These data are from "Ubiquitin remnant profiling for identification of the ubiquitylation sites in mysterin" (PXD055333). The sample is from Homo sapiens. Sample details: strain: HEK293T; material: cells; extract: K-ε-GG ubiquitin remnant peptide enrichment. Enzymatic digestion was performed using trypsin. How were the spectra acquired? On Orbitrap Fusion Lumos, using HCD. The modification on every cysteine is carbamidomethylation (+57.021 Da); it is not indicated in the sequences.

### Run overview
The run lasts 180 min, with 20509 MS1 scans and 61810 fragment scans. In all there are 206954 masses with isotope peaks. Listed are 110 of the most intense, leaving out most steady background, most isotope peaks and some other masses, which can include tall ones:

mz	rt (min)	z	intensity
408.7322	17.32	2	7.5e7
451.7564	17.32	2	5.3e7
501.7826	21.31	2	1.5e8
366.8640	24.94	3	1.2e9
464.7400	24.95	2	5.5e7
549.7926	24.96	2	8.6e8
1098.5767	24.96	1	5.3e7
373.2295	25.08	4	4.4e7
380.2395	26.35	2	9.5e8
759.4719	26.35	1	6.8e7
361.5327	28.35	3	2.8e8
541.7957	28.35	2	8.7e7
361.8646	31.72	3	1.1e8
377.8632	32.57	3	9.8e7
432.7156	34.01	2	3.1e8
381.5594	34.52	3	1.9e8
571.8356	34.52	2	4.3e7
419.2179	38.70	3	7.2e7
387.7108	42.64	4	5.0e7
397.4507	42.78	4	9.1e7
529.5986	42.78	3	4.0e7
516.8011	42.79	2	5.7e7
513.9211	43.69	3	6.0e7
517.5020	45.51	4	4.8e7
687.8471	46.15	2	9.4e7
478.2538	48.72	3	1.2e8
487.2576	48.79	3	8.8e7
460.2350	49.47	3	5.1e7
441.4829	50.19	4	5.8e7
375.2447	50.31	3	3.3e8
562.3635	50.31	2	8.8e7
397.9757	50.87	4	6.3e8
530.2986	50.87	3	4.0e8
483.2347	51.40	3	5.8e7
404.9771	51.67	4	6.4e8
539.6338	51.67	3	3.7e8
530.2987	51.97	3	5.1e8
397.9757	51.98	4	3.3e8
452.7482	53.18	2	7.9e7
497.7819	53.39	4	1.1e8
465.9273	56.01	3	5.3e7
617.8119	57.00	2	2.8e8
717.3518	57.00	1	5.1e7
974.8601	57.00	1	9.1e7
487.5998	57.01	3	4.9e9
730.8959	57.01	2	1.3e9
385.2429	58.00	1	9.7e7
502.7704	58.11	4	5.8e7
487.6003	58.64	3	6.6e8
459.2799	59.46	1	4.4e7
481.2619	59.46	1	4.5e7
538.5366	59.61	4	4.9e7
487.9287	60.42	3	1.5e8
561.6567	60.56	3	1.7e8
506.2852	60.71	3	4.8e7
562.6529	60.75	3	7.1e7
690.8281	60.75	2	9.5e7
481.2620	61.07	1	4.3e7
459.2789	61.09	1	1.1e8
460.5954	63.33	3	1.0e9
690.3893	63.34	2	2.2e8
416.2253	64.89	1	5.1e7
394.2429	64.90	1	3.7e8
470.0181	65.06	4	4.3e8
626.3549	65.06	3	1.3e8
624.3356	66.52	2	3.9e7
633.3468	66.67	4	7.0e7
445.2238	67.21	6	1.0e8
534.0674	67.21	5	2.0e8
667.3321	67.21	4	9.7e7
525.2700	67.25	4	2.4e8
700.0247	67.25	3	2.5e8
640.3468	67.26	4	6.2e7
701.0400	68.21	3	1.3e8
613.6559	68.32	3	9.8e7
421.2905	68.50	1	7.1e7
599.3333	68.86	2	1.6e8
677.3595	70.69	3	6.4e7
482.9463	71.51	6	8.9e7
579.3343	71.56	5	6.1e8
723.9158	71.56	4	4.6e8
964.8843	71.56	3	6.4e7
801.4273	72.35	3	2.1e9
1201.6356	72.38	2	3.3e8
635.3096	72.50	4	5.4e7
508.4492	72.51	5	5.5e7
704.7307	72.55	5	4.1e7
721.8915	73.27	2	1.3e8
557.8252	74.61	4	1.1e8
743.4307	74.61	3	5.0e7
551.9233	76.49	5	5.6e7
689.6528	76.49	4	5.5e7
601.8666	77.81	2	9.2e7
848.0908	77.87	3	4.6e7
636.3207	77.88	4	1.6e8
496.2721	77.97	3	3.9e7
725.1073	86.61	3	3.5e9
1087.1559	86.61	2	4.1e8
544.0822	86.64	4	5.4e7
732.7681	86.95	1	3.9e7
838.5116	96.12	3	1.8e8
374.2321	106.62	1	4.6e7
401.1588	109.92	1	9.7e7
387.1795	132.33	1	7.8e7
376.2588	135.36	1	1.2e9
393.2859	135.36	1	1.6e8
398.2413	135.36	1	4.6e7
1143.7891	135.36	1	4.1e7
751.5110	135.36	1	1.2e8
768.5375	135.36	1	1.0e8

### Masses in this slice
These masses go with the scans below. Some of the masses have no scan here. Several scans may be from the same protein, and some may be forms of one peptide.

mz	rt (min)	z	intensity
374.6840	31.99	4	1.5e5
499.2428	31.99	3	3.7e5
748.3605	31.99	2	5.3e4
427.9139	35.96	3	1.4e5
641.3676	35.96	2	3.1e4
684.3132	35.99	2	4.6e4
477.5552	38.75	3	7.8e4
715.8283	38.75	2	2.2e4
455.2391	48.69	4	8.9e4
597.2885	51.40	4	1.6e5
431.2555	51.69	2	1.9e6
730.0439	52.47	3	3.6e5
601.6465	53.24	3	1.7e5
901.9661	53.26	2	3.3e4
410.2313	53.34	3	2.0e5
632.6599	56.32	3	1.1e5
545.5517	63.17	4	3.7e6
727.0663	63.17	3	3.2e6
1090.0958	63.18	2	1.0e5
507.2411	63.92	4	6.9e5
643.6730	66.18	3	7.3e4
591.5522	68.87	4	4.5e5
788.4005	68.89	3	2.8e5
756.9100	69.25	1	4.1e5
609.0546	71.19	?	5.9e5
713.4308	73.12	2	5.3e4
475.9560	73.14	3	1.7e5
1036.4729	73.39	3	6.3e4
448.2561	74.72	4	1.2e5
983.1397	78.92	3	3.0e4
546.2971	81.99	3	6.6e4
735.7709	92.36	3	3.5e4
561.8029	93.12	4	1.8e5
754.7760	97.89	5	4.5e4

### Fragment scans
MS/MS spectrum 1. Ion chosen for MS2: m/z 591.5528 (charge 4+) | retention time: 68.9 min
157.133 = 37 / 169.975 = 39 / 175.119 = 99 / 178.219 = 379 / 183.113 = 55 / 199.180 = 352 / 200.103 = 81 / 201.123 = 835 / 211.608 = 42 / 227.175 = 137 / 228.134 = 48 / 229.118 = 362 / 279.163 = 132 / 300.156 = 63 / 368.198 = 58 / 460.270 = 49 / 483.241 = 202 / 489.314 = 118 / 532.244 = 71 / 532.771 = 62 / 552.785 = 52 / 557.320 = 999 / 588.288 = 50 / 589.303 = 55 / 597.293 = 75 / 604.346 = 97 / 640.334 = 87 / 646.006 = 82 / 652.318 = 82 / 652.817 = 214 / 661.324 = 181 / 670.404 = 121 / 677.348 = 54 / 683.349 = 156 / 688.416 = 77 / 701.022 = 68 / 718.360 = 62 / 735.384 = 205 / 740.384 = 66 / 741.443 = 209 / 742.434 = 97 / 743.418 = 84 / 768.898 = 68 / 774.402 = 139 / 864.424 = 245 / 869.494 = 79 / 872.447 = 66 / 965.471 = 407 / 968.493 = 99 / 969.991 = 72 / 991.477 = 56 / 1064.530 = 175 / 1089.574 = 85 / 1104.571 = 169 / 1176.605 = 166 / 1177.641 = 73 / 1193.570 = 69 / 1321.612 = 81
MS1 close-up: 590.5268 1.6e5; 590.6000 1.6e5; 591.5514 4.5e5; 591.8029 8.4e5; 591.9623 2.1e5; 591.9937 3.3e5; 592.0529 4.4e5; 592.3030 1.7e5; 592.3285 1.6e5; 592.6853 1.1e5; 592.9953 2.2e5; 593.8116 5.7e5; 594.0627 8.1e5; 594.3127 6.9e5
Peak assignments: 175.119 -> y1 +R, 489.314 -> y4 +SVK, 604.346 -> y5 +D, 735.384 -> y6 +M, 368.198 -> y6++, 864.424 -> y7 +E, 965.471 -> y8 +T, 483.241 -> y8++, 1064.530 -> y9 +V, 532.771 -> y9++, 1193.570 -> y10 +E, 597.293 -> y10++, 661.324 -> y11++ +Q, 968.493 -> y16++, 646.006 -> y16+++, 229.118 -> b2 +DL, 300.156 -> b3 +A, 718.360 -> y6-NH3, 588.288 -> y10-H2O++, 652.318 -> y11-H2O++, 652.817 -> y11-NH3++, 201.123 -> a2, 200.103 -> AQ internal
Call: DLAQGTK(gg)TLQEVTEMDSVKR, probability 99%

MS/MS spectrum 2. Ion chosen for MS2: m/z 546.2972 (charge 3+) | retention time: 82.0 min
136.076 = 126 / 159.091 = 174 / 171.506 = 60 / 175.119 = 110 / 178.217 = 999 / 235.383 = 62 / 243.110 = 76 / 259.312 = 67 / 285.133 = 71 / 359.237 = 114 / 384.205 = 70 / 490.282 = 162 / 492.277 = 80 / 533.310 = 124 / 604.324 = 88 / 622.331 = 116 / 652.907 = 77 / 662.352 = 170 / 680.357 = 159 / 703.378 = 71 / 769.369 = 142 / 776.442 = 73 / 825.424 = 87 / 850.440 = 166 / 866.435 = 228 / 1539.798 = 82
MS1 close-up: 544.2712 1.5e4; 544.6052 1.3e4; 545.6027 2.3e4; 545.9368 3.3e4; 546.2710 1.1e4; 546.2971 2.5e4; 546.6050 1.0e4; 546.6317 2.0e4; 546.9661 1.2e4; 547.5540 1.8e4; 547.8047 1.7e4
Peak assignments: 533.310 -> y4, 662.352 -> y5 +E, 825.424 -> y6 +Y, 285.133 -> b2 +FH, 384.205 -> b3 +V, 136.076 -> Imm-Y
Call: FHVLLTTYEICLK, probability 90%

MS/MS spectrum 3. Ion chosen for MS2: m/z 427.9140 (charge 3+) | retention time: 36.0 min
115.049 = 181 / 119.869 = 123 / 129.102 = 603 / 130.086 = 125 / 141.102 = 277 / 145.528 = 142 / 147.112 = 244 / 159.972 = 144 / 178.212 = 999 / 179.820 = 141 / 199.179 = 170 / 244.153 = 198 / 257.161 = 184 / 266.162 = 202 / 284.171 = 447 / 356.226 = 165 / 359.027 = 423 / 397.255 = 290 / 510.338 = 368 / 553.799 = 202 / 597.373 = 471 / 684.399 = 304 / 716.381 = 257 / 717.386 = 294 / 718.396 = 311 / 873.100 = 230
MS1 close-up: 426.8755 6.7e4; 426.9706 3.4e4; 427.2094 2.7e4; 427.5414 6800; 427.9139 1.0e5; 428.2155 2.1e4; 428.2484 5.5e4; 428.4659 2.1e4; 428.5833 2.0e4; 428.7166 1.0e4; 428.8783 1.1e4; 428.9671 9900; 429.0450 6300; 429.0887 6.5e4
Peak assignments: 147.112 -> y1 +K, 284.171 -> y2 +H, 397.255 -> y3 +L, 510.338 -> y4 +L, 597.373 -> y5 +S, 684.399 -> y6 +S, 356.226 -> b2 +LK(gg), 129.102 -> y1-H2O, 130.086 -> y1-NH3, 266.162 -> y2-H2O
Call: LK(gg)NQSSLLHK, probability 99%

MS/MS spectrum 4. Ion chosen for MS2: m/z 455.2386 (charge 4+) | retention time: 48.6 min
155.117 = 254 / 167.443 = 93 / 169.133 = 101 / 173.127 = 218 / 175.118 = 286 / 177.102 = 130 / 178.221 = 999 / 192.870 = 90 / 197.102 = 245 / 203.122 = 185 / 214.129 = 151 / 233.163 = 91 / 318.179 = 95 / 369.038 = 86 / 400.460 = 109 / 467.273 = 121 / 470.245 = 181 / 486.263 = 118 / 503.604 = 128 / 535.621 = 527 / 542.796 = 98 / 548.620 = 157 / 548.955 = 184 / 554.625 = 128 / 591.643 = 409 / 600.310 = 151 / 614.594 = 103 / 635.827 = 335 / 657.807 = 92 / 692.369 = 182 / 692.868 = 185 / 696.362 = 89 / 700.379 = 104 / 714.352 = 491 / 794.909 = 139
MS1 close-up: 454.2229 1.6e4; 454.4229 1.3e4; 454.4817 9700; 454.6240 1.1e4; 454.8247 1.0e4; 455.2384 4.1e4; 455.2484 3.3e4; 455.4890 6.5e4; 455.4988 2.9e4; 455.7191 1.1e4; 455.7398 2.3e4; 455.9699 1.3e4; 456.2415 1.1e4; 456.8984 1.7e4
Peak assignments: 175.118 -> y1 +R, 714.352 -> y6, 542.796 -> y8++ +K(gg)K, 600.310 -> y9++ +D, 635.827 -> y10++ +A, 692.369 -> y11++ +L, 470.245 -> y4-H2O, 203.122 -> a2, 318.179 -> GFL internal, 486.263 -> DK(gg)K internal, 692.868 -> y11++ 13C
Call: VMGFLADK(gg)KPEQGQR, probability 55% or VMGFLADKK(gg)PEQGQR, probability 35%

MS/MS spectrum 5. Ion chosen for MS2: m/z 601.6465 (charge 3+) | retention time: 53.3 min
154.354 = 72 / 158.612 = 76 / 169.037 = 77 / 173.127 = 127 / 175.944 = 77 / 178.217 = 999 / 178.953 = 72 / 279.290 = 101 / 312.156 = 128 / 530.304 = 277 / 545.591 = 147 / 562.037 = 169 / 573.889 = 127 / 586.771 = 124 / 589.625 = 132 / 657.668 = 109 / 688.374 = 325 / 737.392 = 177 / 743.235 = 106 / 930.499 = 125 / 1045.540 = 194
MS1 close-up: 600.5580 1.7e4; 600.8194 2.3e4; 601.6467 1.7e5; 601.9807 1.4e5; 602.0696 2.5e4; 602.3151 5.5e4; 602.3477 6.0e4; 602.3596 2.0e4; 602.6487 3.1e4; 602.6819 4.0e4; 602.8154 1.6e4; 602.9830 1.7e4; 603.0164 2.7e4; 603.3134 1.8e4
Peak assignments: 530.304 -> y5, 688.374 -> y7 +SA, 1045.540 -> y9 +DK(gg), 737.392 -> y13++, 312.156 -> b3-H2O, 173.127 -> a2
Call: VTELESVDK(gg)SAGQVAR, probability 90%

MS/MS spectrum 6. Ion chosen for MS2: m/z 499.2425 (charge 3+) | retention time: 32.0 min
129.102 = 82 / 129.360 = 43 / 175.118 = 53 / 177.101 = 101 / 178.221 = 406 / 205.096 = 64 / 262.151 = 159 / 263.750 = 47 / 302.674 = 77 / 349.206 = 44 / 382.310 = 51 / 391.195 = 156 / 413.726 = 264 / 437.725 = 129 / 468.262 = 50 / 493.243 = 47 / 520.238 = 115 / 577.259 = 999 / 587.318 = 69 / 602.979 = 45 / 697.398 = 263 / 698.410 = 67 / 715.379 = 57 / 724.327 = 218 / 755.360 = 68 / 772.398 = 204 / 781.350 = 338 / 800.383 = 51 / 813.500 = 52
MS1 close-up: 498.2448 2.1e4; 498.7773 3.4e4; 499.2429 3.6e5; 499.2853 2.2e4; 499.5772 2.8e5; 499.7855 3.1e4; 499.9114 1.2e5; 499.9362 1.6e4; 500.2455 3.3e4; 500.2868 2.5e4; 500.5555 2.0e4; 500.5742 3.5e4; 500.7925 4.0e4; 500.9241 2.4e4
Peak assignments: 175.118 -> y1 +R, 262.151 -> y2 +S, 391.195 -> y3 +E, 520.238 -> y4 +E, 577.259 -> y5 +G, 724.327 -> y6 +F, 781.350 -> y7 +G, 587.318 -> b4, 715.379 -> b5 +Q, 772.398 -> b6 +G, 468.262 -> b3-H2O, 493.243 -> parent-H2O+++, 177.101 -> GF-CO internal, 205.096 -> GF internal
Call: KK(gg)DTQGFGEESR, probability 90% or K(gg)KDTQGFGEESR, probability 10%

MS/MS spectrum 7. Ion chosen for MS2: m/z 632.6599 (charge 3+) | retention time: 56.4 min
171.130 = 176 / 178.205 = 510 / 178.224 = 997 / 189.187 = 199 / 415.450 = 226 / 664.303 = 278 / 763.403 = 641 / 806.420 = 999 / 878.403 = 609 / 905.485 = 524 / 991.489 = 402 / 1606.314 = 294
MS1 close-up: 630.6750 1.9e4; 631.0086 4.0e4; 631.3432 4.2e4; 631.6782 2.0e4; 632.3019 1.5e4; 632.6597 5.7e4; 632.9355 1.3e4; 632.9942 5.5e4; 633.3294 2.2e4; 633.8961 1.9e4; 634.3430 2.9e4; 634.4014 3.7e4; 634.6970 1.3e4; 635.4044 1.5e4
Peak assignments: 806.420 -> y6, 905.485 -> y7 +V, 664.303 -> b5, 878.403 -> b7 +VD, 991.489 -> b8 +L
Call: SRYEQVDLVGK(gg)MTQK, probability 85% or SRYEQVDLVGKMTQK(gg), probability 5%

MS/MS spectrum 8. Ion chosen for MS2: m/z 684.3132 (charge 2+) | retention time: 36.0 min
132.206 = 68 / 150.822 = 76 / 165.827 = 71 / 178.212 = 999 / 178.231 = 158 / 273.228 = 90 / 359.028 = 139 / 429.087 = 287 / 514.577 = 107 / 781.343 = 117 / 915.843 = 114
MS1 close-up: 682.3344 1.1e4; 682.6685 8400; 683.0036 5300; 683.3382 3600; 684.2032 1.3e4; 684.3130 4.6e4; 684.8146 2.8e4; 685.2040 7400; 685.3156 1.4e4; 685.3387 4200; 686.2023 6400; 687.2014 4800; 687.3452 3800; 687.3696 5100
Peak assignments: 781.343 -> y7
Call: K(gg)DTQGFGEESR, probability 60%

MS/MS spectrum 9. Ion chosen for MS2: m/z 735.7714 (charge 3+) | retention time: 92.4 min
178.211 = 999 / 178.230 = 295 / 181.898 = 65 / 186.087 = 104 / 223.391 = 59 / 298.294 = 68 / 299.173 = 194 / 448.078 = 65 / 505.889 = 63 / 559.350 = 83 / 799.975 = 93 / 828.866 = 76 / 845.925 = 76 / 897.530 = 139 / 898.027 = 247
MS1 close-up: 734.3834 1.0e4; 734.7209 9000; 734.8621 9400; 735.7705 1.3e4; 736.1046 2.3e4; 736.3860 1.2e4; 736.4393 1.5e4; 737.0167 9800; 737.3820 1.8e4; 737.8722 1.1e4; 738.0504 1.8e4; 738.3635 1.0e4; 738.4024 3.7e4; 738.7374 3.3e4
Peak assignments: 559.350 -> y5, 897.530 -> y16++, 186.087 -> b2 +GQ, 299.173 -> b3 +L, 898.027 -> y16++ 13C
Call: GQLLPVSK(gg)ALQQGLVGLELK, probability 55% or GQLLPVSKALQQGLVGLELK(gg), probability 5%

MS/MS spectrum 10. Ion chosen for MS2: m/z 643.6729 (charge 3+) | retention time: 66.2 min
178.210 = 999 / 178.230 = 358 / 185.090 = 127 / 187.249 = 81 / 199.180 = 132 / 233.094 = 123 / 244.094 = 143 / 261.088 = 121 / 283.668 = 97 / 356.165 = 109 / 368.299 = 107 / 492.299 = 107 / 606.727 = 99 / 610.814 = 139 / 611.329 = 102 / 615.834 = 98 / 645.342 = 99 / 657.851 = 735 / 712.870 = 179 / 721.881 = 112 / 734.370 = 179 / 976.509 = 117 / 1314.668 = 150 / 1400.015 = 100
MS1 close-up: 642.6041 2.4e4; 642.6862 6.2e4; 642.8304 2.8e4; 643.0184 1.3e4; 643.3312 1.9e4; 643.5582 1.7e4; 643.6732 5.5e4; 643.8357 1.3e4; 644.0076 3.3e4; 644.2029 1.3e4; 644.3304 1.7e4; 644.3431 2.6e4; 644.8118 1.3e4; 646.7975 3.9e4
Peak assignments: 734.370 -> y7, 976.509 -> y8 +K(gg), 1314.668 -> y12, 657.851 -> y12++, 721.881 -> y13++ +Q, 261.088 -> b2 +EM, 712.870 -> y13-H2O++, 356.165 -> b3-H2O, 233.094 -> a2
Call: EMIIQPGIAK(gg)ANMGVSR, probability 90%

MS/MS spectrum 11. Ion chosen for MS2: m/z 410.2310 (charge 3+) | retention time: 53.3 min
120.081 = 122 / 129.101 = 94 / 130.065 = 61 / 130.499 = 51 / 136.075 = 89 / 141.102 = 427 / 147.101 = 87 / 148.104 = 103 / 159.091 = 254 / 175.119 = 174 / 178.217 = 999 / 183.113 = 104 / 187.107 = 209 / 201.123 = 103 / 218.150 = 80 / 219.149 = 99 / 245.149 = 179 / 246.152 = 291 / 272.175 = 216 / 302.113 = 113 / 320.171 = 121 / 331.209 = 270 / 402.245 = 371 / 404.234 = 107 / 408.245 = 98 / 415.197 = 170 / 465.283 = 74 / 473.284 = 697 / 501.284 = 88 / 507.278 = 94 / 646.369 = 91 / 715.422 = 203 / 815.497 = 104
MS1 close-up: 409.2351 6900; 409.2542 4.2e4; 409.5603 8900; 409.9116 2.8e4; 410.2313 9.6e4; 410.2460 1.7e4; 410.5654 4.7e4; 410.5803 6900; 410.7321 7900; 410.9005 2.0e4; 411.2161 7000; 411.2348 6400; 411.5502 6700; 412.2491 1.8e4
Peak assignments: 175.119 -> y1 +R, 331.209 -> y3 +GV, 402.245 -> y4 +A, 473.284 -> y5 +A, 715.422 -> y6 +K(gg), 415.197 -> b3 +IWD, 272.175 -> a2, 159.091 -> Imm-W
Call: IWDVK(gg)AAGVR, probability 99%

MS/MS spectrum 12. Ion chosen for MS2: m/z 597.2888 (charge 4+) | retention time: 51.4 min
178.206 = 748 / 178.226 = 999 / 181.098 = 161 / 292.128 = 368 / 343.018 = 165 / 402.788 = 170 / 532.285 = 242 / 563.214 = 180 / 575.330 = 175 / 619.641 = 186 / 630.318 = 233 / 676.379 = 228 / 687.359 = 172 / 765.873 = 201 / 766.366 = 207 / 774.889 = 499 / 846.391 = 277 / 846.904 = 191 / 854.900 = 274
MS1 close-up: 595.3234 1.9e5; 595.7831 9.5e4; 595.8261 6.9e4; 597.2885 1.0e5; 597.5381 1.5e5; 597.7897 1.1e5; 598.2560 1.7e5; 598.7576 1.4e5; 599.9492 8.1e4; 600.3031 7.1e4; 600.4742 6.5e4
Peak assignments: 575.330 -> y4, 676.379 -> y5 +T, 774.889 -> y13++, 854.900 -> y14++ +C, 292.128 -> b2 +YQ, 846.391 -> y14-NH3++
Call: YQVSSLCGTDNEDKITTGK(gg)R, probability 90%

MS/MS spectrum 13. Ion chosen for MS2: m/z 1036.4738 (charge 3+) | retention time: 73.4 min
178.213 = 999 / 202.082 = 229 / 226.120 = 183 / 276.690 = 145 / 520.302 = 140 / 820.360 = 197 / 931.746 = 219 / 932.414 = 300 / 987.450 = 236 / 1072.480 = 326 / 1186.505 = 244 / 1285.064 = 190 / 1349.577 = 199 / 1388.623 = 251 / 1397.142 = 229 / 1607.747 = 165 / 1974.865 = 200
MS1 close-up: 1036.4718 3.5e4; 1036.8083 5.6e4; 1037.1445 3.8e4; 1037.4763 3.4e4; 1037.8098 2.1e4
Peak assignments: 1072.480 -> y9, 1186.505 -> y10 +N, 1349.577 -> y11 +Y, 987.450 -> y16++, 1397.142 -> y23++, 202.082 -> b2 +NS, 1388.623 -> y23-NH3++
Call: NSLPQYQATMPDGK(gg)LYNFCNSSCVAK, probability 60%

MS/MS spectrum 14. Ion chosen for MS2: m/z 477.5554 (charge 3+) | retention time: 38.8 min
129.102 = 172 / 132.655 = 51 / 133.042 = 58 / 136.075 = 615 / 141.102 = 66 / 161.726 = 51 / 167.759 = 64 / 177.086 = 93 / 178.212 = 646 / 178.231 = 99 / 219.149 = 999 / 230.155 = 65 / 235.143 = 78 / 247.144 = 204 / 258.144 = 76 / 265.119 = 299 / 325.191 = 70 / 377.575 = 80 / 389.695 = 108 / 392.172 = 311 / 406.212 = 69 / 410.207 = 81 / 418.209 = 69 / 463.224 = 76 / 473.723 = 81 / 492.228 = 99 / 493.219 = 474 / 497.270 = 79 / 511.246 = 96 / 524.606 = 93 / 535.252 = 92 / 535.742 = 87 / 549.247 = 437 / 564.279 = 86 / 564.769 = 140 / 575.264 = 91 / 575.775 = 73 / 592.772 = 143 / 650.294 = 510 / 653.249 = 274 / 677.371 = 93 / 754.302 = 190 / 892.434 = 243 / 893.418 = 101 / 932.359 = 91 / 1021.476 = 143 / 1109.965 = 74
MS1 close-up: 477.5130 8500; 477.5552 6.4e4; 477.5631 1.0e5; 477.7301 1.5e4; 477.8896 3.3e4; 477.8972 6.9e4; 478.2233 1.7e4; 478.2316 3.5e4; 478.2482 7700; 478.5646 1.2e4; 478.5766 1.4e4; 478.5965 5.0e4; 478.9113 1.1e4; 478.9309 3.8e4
Peak assignments: 392.172 -> y3 +GCR, 493.219 -> y4 +T, 653.249 -> y5 +C, 754.302 -> y6 +T, 463.224 -> b3 +YGK(gg), 677.371 -> b5 +LT, 1021.476 -> b8-H2O, 511.246 -> b8-H2O++, 133.042 -> Imm-C(cam), 136.075 -> Imm-Y
Call: YGK(gg)LTTCTGCR, probability 99%

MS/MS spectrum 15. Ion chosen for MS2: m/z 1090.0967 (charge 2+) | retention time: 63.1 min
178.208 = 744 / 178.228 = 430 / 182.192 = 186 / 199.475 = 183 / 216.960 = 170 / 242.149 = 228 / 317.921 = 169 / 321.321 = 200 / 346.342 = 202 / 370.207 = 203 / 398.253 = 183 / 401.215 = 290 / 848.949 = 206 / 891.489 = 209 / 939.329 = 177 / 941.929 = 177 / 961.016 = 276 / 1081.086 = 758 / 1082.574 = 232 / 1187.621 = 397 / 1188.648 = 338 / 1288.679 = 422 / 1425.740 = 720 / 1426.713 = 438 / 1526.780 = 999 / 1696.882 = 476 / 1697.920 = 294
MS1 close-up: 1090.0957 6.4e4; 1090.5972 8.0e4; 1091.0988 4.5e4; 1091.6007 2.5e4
Peak assignments: 401.215 -> y3 +PER, 1187.621 -> y10, 1288.679 -> y11 +T, 1425.740 -> y12 +H, 1526.780 -> y13 +T, 1696.882 -> y15 +GI, 848.949 -> y15++, 242.149 -> b3 +GAI, 370.207 -> b4 +Q, 891.489 -> b9, 961.016 -> y17-NH3++, 1081.086 -> parent-H2O++
Call: GAIQLGITHTVGSLSTK(gg)PER, probability 90%

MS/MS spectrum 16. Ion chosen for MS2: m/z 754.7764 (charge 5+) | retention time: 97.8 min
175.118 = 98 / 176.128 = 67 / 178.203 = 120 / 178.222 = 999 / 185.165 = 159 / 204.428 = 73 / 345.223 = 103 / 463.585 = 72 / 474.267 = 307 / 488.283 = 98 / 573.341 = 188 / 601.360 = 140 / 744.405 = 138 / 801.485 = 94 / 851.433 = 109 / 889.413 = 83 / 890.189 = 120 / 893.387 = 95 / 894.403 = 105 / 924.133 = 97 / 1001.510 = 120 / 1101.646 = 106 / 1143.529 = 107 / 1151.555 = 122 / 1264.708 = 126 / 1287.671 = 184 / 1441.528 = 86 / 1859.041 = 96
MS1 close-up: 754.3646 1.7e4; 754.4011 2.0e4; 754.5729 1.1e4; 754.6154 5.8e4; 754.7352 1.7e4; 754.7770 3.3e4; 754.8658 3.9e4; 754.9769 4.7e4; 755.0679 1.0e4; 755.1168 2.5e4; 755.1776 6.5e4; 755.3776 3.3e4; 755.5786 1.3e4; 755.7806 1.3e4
Peak assignments: 175.118 -> y1 +R, 345.223 -> y3 +GL, 474.267 -> y4 +E, 573.341 -> y5 +V, 851.433 -> y7 +DY, 1143.529 -> y9 +YE, 1001.510 -> b8, 185.165 -> a2
Call: VLDFEHFLPMLQTVAKNK(gg)DQGTYEDYVEGLR, probability 30% or VLDFEHFLPMLQTVAK(gg)NKDQGTYEDYVEGLR, probability 30%

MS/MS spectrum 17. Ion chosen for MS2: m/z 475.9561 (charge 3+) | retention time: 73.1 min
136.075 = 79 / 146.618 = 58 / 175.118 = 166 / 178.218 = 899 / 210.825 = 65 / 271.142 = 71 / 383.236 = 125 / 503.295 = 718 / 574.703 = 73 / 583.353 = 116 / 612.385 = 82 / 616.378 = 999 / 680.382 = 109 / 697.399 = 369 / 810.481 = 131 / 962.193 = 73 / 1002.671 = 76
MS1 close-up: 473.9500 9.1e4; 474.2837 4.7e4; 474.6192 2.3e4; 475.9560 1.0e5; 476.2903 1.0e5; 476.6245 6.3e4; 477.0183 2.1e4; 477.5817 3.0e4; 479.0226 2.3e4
Peak assignments: 175.118 -> y1 +R, 503.295 -> y4 +SQL, 616.378 -> y5 +L, 583.353 -> b4, 697.399 -> b5 +N, 810.481 -> b6 +I, 680.382 -> b5-NH3
Call: VK(gg)LQNILSQLR, probability 99%

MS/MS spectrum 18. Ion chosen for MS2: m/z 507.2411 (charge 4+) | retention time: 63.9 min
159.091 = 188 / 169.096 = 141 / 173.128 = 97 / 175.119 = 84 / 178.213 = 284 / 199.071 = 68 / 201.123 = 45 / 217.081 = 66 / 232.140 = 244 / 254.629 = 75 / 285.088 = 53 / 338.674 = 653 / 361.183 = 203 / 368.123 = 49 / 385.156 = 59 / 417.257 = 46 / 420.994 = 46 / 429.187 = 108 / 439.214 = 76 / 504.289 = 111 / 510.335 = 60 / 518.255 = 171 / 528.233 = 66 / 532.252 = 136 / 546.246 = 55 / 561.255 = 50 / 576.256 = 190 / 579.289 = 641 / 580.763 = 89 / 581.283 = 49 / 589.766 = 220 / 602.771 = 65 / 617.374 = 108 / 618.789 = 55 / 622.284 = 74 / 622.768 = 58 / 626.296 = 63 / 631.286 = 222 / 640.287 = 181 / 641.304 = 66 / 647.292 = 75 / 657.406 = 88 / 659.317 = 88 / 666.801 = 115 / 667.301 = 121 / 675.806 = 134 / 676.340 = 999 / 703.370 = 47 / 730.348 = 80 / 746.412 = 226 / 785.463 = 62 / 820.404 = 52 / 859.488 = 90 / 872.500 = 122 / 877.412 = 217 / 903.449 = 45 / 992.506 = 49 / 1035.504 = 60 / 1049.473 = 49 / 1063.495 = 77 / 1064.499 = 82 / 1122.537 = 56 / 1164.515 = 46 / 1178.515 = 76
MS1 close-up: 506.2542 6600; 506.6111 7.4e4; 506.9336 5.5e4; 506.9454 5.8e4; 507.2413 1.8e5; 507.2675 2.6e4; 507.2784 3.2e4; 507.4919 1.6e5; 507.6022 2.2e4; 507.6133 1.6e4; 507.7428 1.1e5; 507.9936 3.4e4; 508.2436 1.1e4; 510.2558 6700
Peak assignments: 175.119 -> y1 +R, 232.140 -> y2 +G, 361.183 -> y3 +E, 254.629 -> y4++ +F, 579.289 -> y5 +A, 676.340 -> y6 +P, 338.674 -> y6++, 730.348 -> b5, 877.412 -> b6 +F, 439.214 -> b6++, 1063.495 -> b7 +W, 532.252 -> b7++, 1178.515 -> b8 +D, 589.766 -> b8++, 640.287 -> b9++ +T, 675.806 -> b10++ +A, 659.317 -> y6-NH3, 580.763 -> b8-H2O++, 631.286 -> b9-H2O++, 666.801 -> b10-H2O++, 1035.504 -> a7, 169.096 -> AP internal, 199.071 -> DT-H2O internal, 217.081 -> DT internal, 159.091 -> Imm-W, 667.301 -> b10-H2O++ 13C, 1064.499 -> b7 13C
Call: SK(gg)RDEFWDTAPAFEGR, probability 99%
Further peaks fit a co-eluting peptide: HYQFASGAFLHIK [z=3] - 429.187 -> b3, 510.335 -> y4, 576.256 -> b4, 647.292 -> b5, 657.406 -> y5, 785.463 -> y7, 872.500 -> y8, 1122.537 -> b10

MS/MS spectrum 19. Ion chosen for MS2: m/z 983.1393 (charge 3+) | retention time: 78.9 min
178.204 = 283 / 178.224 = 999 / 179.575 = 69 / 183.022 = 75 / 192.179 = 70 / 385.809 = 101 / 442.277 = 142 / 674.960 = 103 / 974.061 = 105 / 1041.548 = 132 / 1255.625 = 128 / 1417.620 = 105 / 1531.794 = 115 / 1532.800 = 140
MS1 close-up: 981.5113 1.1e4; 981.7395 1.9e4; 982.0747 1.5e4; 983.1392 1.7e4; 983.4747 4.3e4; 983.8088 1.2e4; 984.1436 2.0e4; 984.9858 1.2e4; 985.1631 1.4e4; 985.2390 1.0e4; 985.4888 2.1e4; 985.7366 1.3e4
Peak assignments: 442.277 -> y4, 1041.548 -> y9, 1255.625 -> y11 +DV, 1531.794 -> y13 +YL, 1532.800 -> y13 13C
Call: GSGDPSSSSSSGNPLVYLDVDANGK(gg)PLGR, probability 60%

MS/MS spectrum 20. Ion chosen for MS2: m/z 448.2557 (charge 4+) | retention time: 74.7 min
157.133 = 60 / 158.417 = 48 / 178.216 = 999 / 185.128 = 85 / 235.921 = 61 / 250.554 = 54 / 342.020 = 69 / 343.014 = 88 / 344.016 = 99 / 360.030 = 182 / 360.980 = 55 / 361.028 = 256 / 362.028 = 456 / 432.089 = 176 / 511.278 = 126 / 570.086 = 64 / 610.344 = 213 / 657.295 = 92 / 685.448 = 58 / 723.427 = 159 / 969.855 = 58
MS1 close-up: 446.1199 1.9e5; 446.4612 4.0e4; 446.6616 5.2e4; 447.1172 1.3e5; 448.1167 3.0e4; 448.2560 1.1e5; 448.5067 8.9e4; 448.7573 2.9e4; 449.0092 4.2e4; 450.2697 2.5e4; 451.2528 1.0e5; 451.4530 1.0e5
Peak assignments: 511.278 -> y4, 610.344 -> y5 +V, 723.427 -> y6 +I, 657.295 -> b5
Call: NK(gg)GQDLLALIVAQHR, probability 90%

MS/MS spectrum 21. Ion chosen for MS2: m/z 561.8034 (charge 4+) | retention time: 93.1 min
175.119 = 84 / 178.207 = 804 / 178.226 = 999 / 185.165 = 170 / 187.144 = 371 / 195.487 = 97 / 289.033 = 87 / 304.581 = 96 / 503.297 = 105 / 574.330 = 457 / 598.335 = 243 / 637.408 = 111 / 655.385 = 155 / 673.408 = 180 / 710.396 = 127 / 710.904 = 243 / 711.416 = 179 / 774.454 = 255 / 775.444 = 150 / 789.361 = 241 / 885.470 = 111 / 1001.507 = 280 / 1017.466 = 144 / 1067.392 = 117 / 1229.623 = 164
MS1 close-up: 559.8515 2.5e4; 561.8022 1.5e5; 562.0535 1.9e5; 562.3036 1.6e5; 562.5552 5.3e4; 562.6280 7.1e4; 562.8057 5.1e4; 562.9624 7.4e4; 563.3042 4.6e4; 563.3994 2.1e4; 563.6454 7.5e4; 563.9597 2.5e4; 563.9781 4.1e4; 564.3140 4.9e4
Peak assignments: 503.297 -> y3 +K(gg)NK, 574.330 -> y4 +A, 673.408 -> y5 +V, 774.454 -> y6 +T, 885.470 -> y14++, 1001.507 -> b8, 1229.623 -> b10 +PM, 185.165 -> a2
Call: VLDFEHFLPMLQTVAK(gg)NK, probability 90%

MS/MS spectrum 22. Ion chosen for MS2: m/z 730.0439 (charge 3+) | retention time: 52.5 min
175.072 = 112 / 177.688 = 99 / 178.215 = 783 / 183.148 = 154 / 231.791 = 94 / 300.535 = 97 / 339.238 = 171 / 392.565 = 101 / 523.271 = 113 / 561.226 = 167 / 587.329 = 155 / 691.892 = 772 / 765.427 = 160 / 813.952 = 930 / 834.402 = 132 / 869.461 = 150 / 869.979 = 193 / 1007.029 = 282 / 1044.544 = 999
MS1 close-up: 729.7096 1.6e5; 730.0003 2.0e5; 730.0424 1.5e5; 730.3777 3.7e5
Peak assignments: none made
Call: unassigned

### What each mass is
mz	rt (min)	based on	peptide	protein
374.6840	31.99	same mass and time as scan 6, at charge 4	KK(gg)DTQGFGEESR (site uncertain)	SMIM7
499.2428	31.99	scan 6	KK(gg)DTQGFGEESR (site uncertain)	SMIM7
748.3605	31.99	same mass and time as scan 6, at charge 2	KK(gg)DTQGFGEESR (site uncertain)	SMIM7
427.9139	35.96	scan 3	LK(gg)NQSSLLHK	CHD1L
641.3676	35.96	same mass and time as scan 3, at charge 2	LK(gg)NQSSLLHK	CHD1L
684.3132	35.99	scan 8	K(gg)DTQGFGEESR (uncertain)	SMIM7, if the peptide is right
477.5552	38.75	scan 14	YGK(gg)LTTCTGCR	ZMYM2
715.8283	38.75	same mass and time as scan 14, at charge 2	YGK(gg)LTTCTGCR	ZMYM2
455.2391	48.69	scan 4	VMGFLADK(gg)KPEQGQR (site uncertain)	CPSF3
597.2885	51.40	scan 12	YQVSSLCGTDNEDKITTGK(gg)R	ZMYM2
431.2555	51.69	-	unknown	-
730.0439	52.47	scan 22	unknown	-
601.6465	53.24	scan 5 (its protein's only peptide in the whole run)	VTELESVDK(gg)SAGQVAR	TRAF3 (rests on one peptide)
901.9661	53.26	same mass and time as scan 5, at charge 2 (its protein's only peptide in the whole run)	VTELESVDK(gg)SAGQVAR	TRAF3 (rests on one peptide)
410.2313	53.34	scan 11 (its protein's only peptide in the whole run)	IWDVK(gg)AAGVR	PEX7 (rests on one peptide)
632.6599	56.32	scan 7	SRYEQVDLVGK(gg)MTQK (site uncertain)	DDX50
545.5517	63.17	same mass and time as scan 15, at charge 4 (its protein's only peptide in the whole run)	GAIQLGITHTVGSLSTK(gg)PER	PIP5K1A (rests on one peptide)
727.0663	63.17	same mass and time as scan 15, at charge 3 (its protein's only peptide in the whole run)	GAIQLGITHTVGSLSTK(gg)PER	PIP5K1A (rests on one peptide)
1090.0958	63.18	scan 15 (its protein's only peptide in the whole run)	GAIQLGITHTVGSLSTK(gg)PER	PIP5K1A (rests on one peptide)
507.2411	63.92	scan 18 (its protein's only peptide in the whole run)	SK(gg)RDEFWDTAPAFEGR	UBTD1 (or a close relative) (rests on one peptide)
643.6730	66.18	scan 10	EMIIQPGIAK(gg)ANMGVSR	TBC1D13
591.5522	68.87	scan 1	DLAQGTK(gg)TLQEVTEMDSVKR	EPPK1
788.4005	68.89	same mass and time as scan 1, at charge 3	DLAQGTK(gg)TLQEVTEMDSVKR	EPPK1
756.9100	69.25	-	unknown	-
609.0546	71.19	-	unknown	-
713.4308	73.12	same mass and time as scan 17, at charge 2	VK(gg)LQNILSQLR	CHD1L
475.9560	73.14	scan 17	VK(gg)LQNILSQLR	CHD1L
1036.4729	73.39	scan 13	NSLPQYQATMPDGK(gg)LYNFCNSSCVAK (uncertain)	ZMYM2, if the peptide is right
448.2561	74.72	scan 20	NK(gg)GQDLLALIVAQHR	CHD1L
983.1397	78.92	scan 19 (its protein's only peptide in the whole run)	GSGDPSSSSSSGNPLVYLDVDANGK(gg)PLGR (uncertain)	PPIF, if the peptide is right (rests on one peptide)
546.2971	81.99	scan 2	FHVLLTTYEICLK	CHD1L
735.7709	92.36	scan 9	GQLLPVSK(gg)ALQQGLVGLELK (uncertain)	EPPK1, if the peptide is right
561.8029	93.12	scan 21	VLDFEHFLPMLQTVAK(gg)NK	MYL6
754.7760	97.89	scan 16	VLDFEHFLPMLQTVAKNK(gg)DQGTYEDYVEGLR (only a guess)	MYL6, if the peptide is right

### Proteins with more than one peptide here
- Scans 2, 3, 17 and 20: 4 peptides of Chromodomain-helicase-DNA-binding protein 1-like (CHD1L, Q86WJ1). These scans cover residues 146-158, 179-188, 309-319 and 792-806 of its 897 residues.
- Scans 12 and 14: 2 peptides of Zinc finger MYM-type protein 2 (ZMYM2, Q9UBW7). These scans cover residues 530-540 and 1262-1281 of its 1377 residues. Scan 13 may belong here too.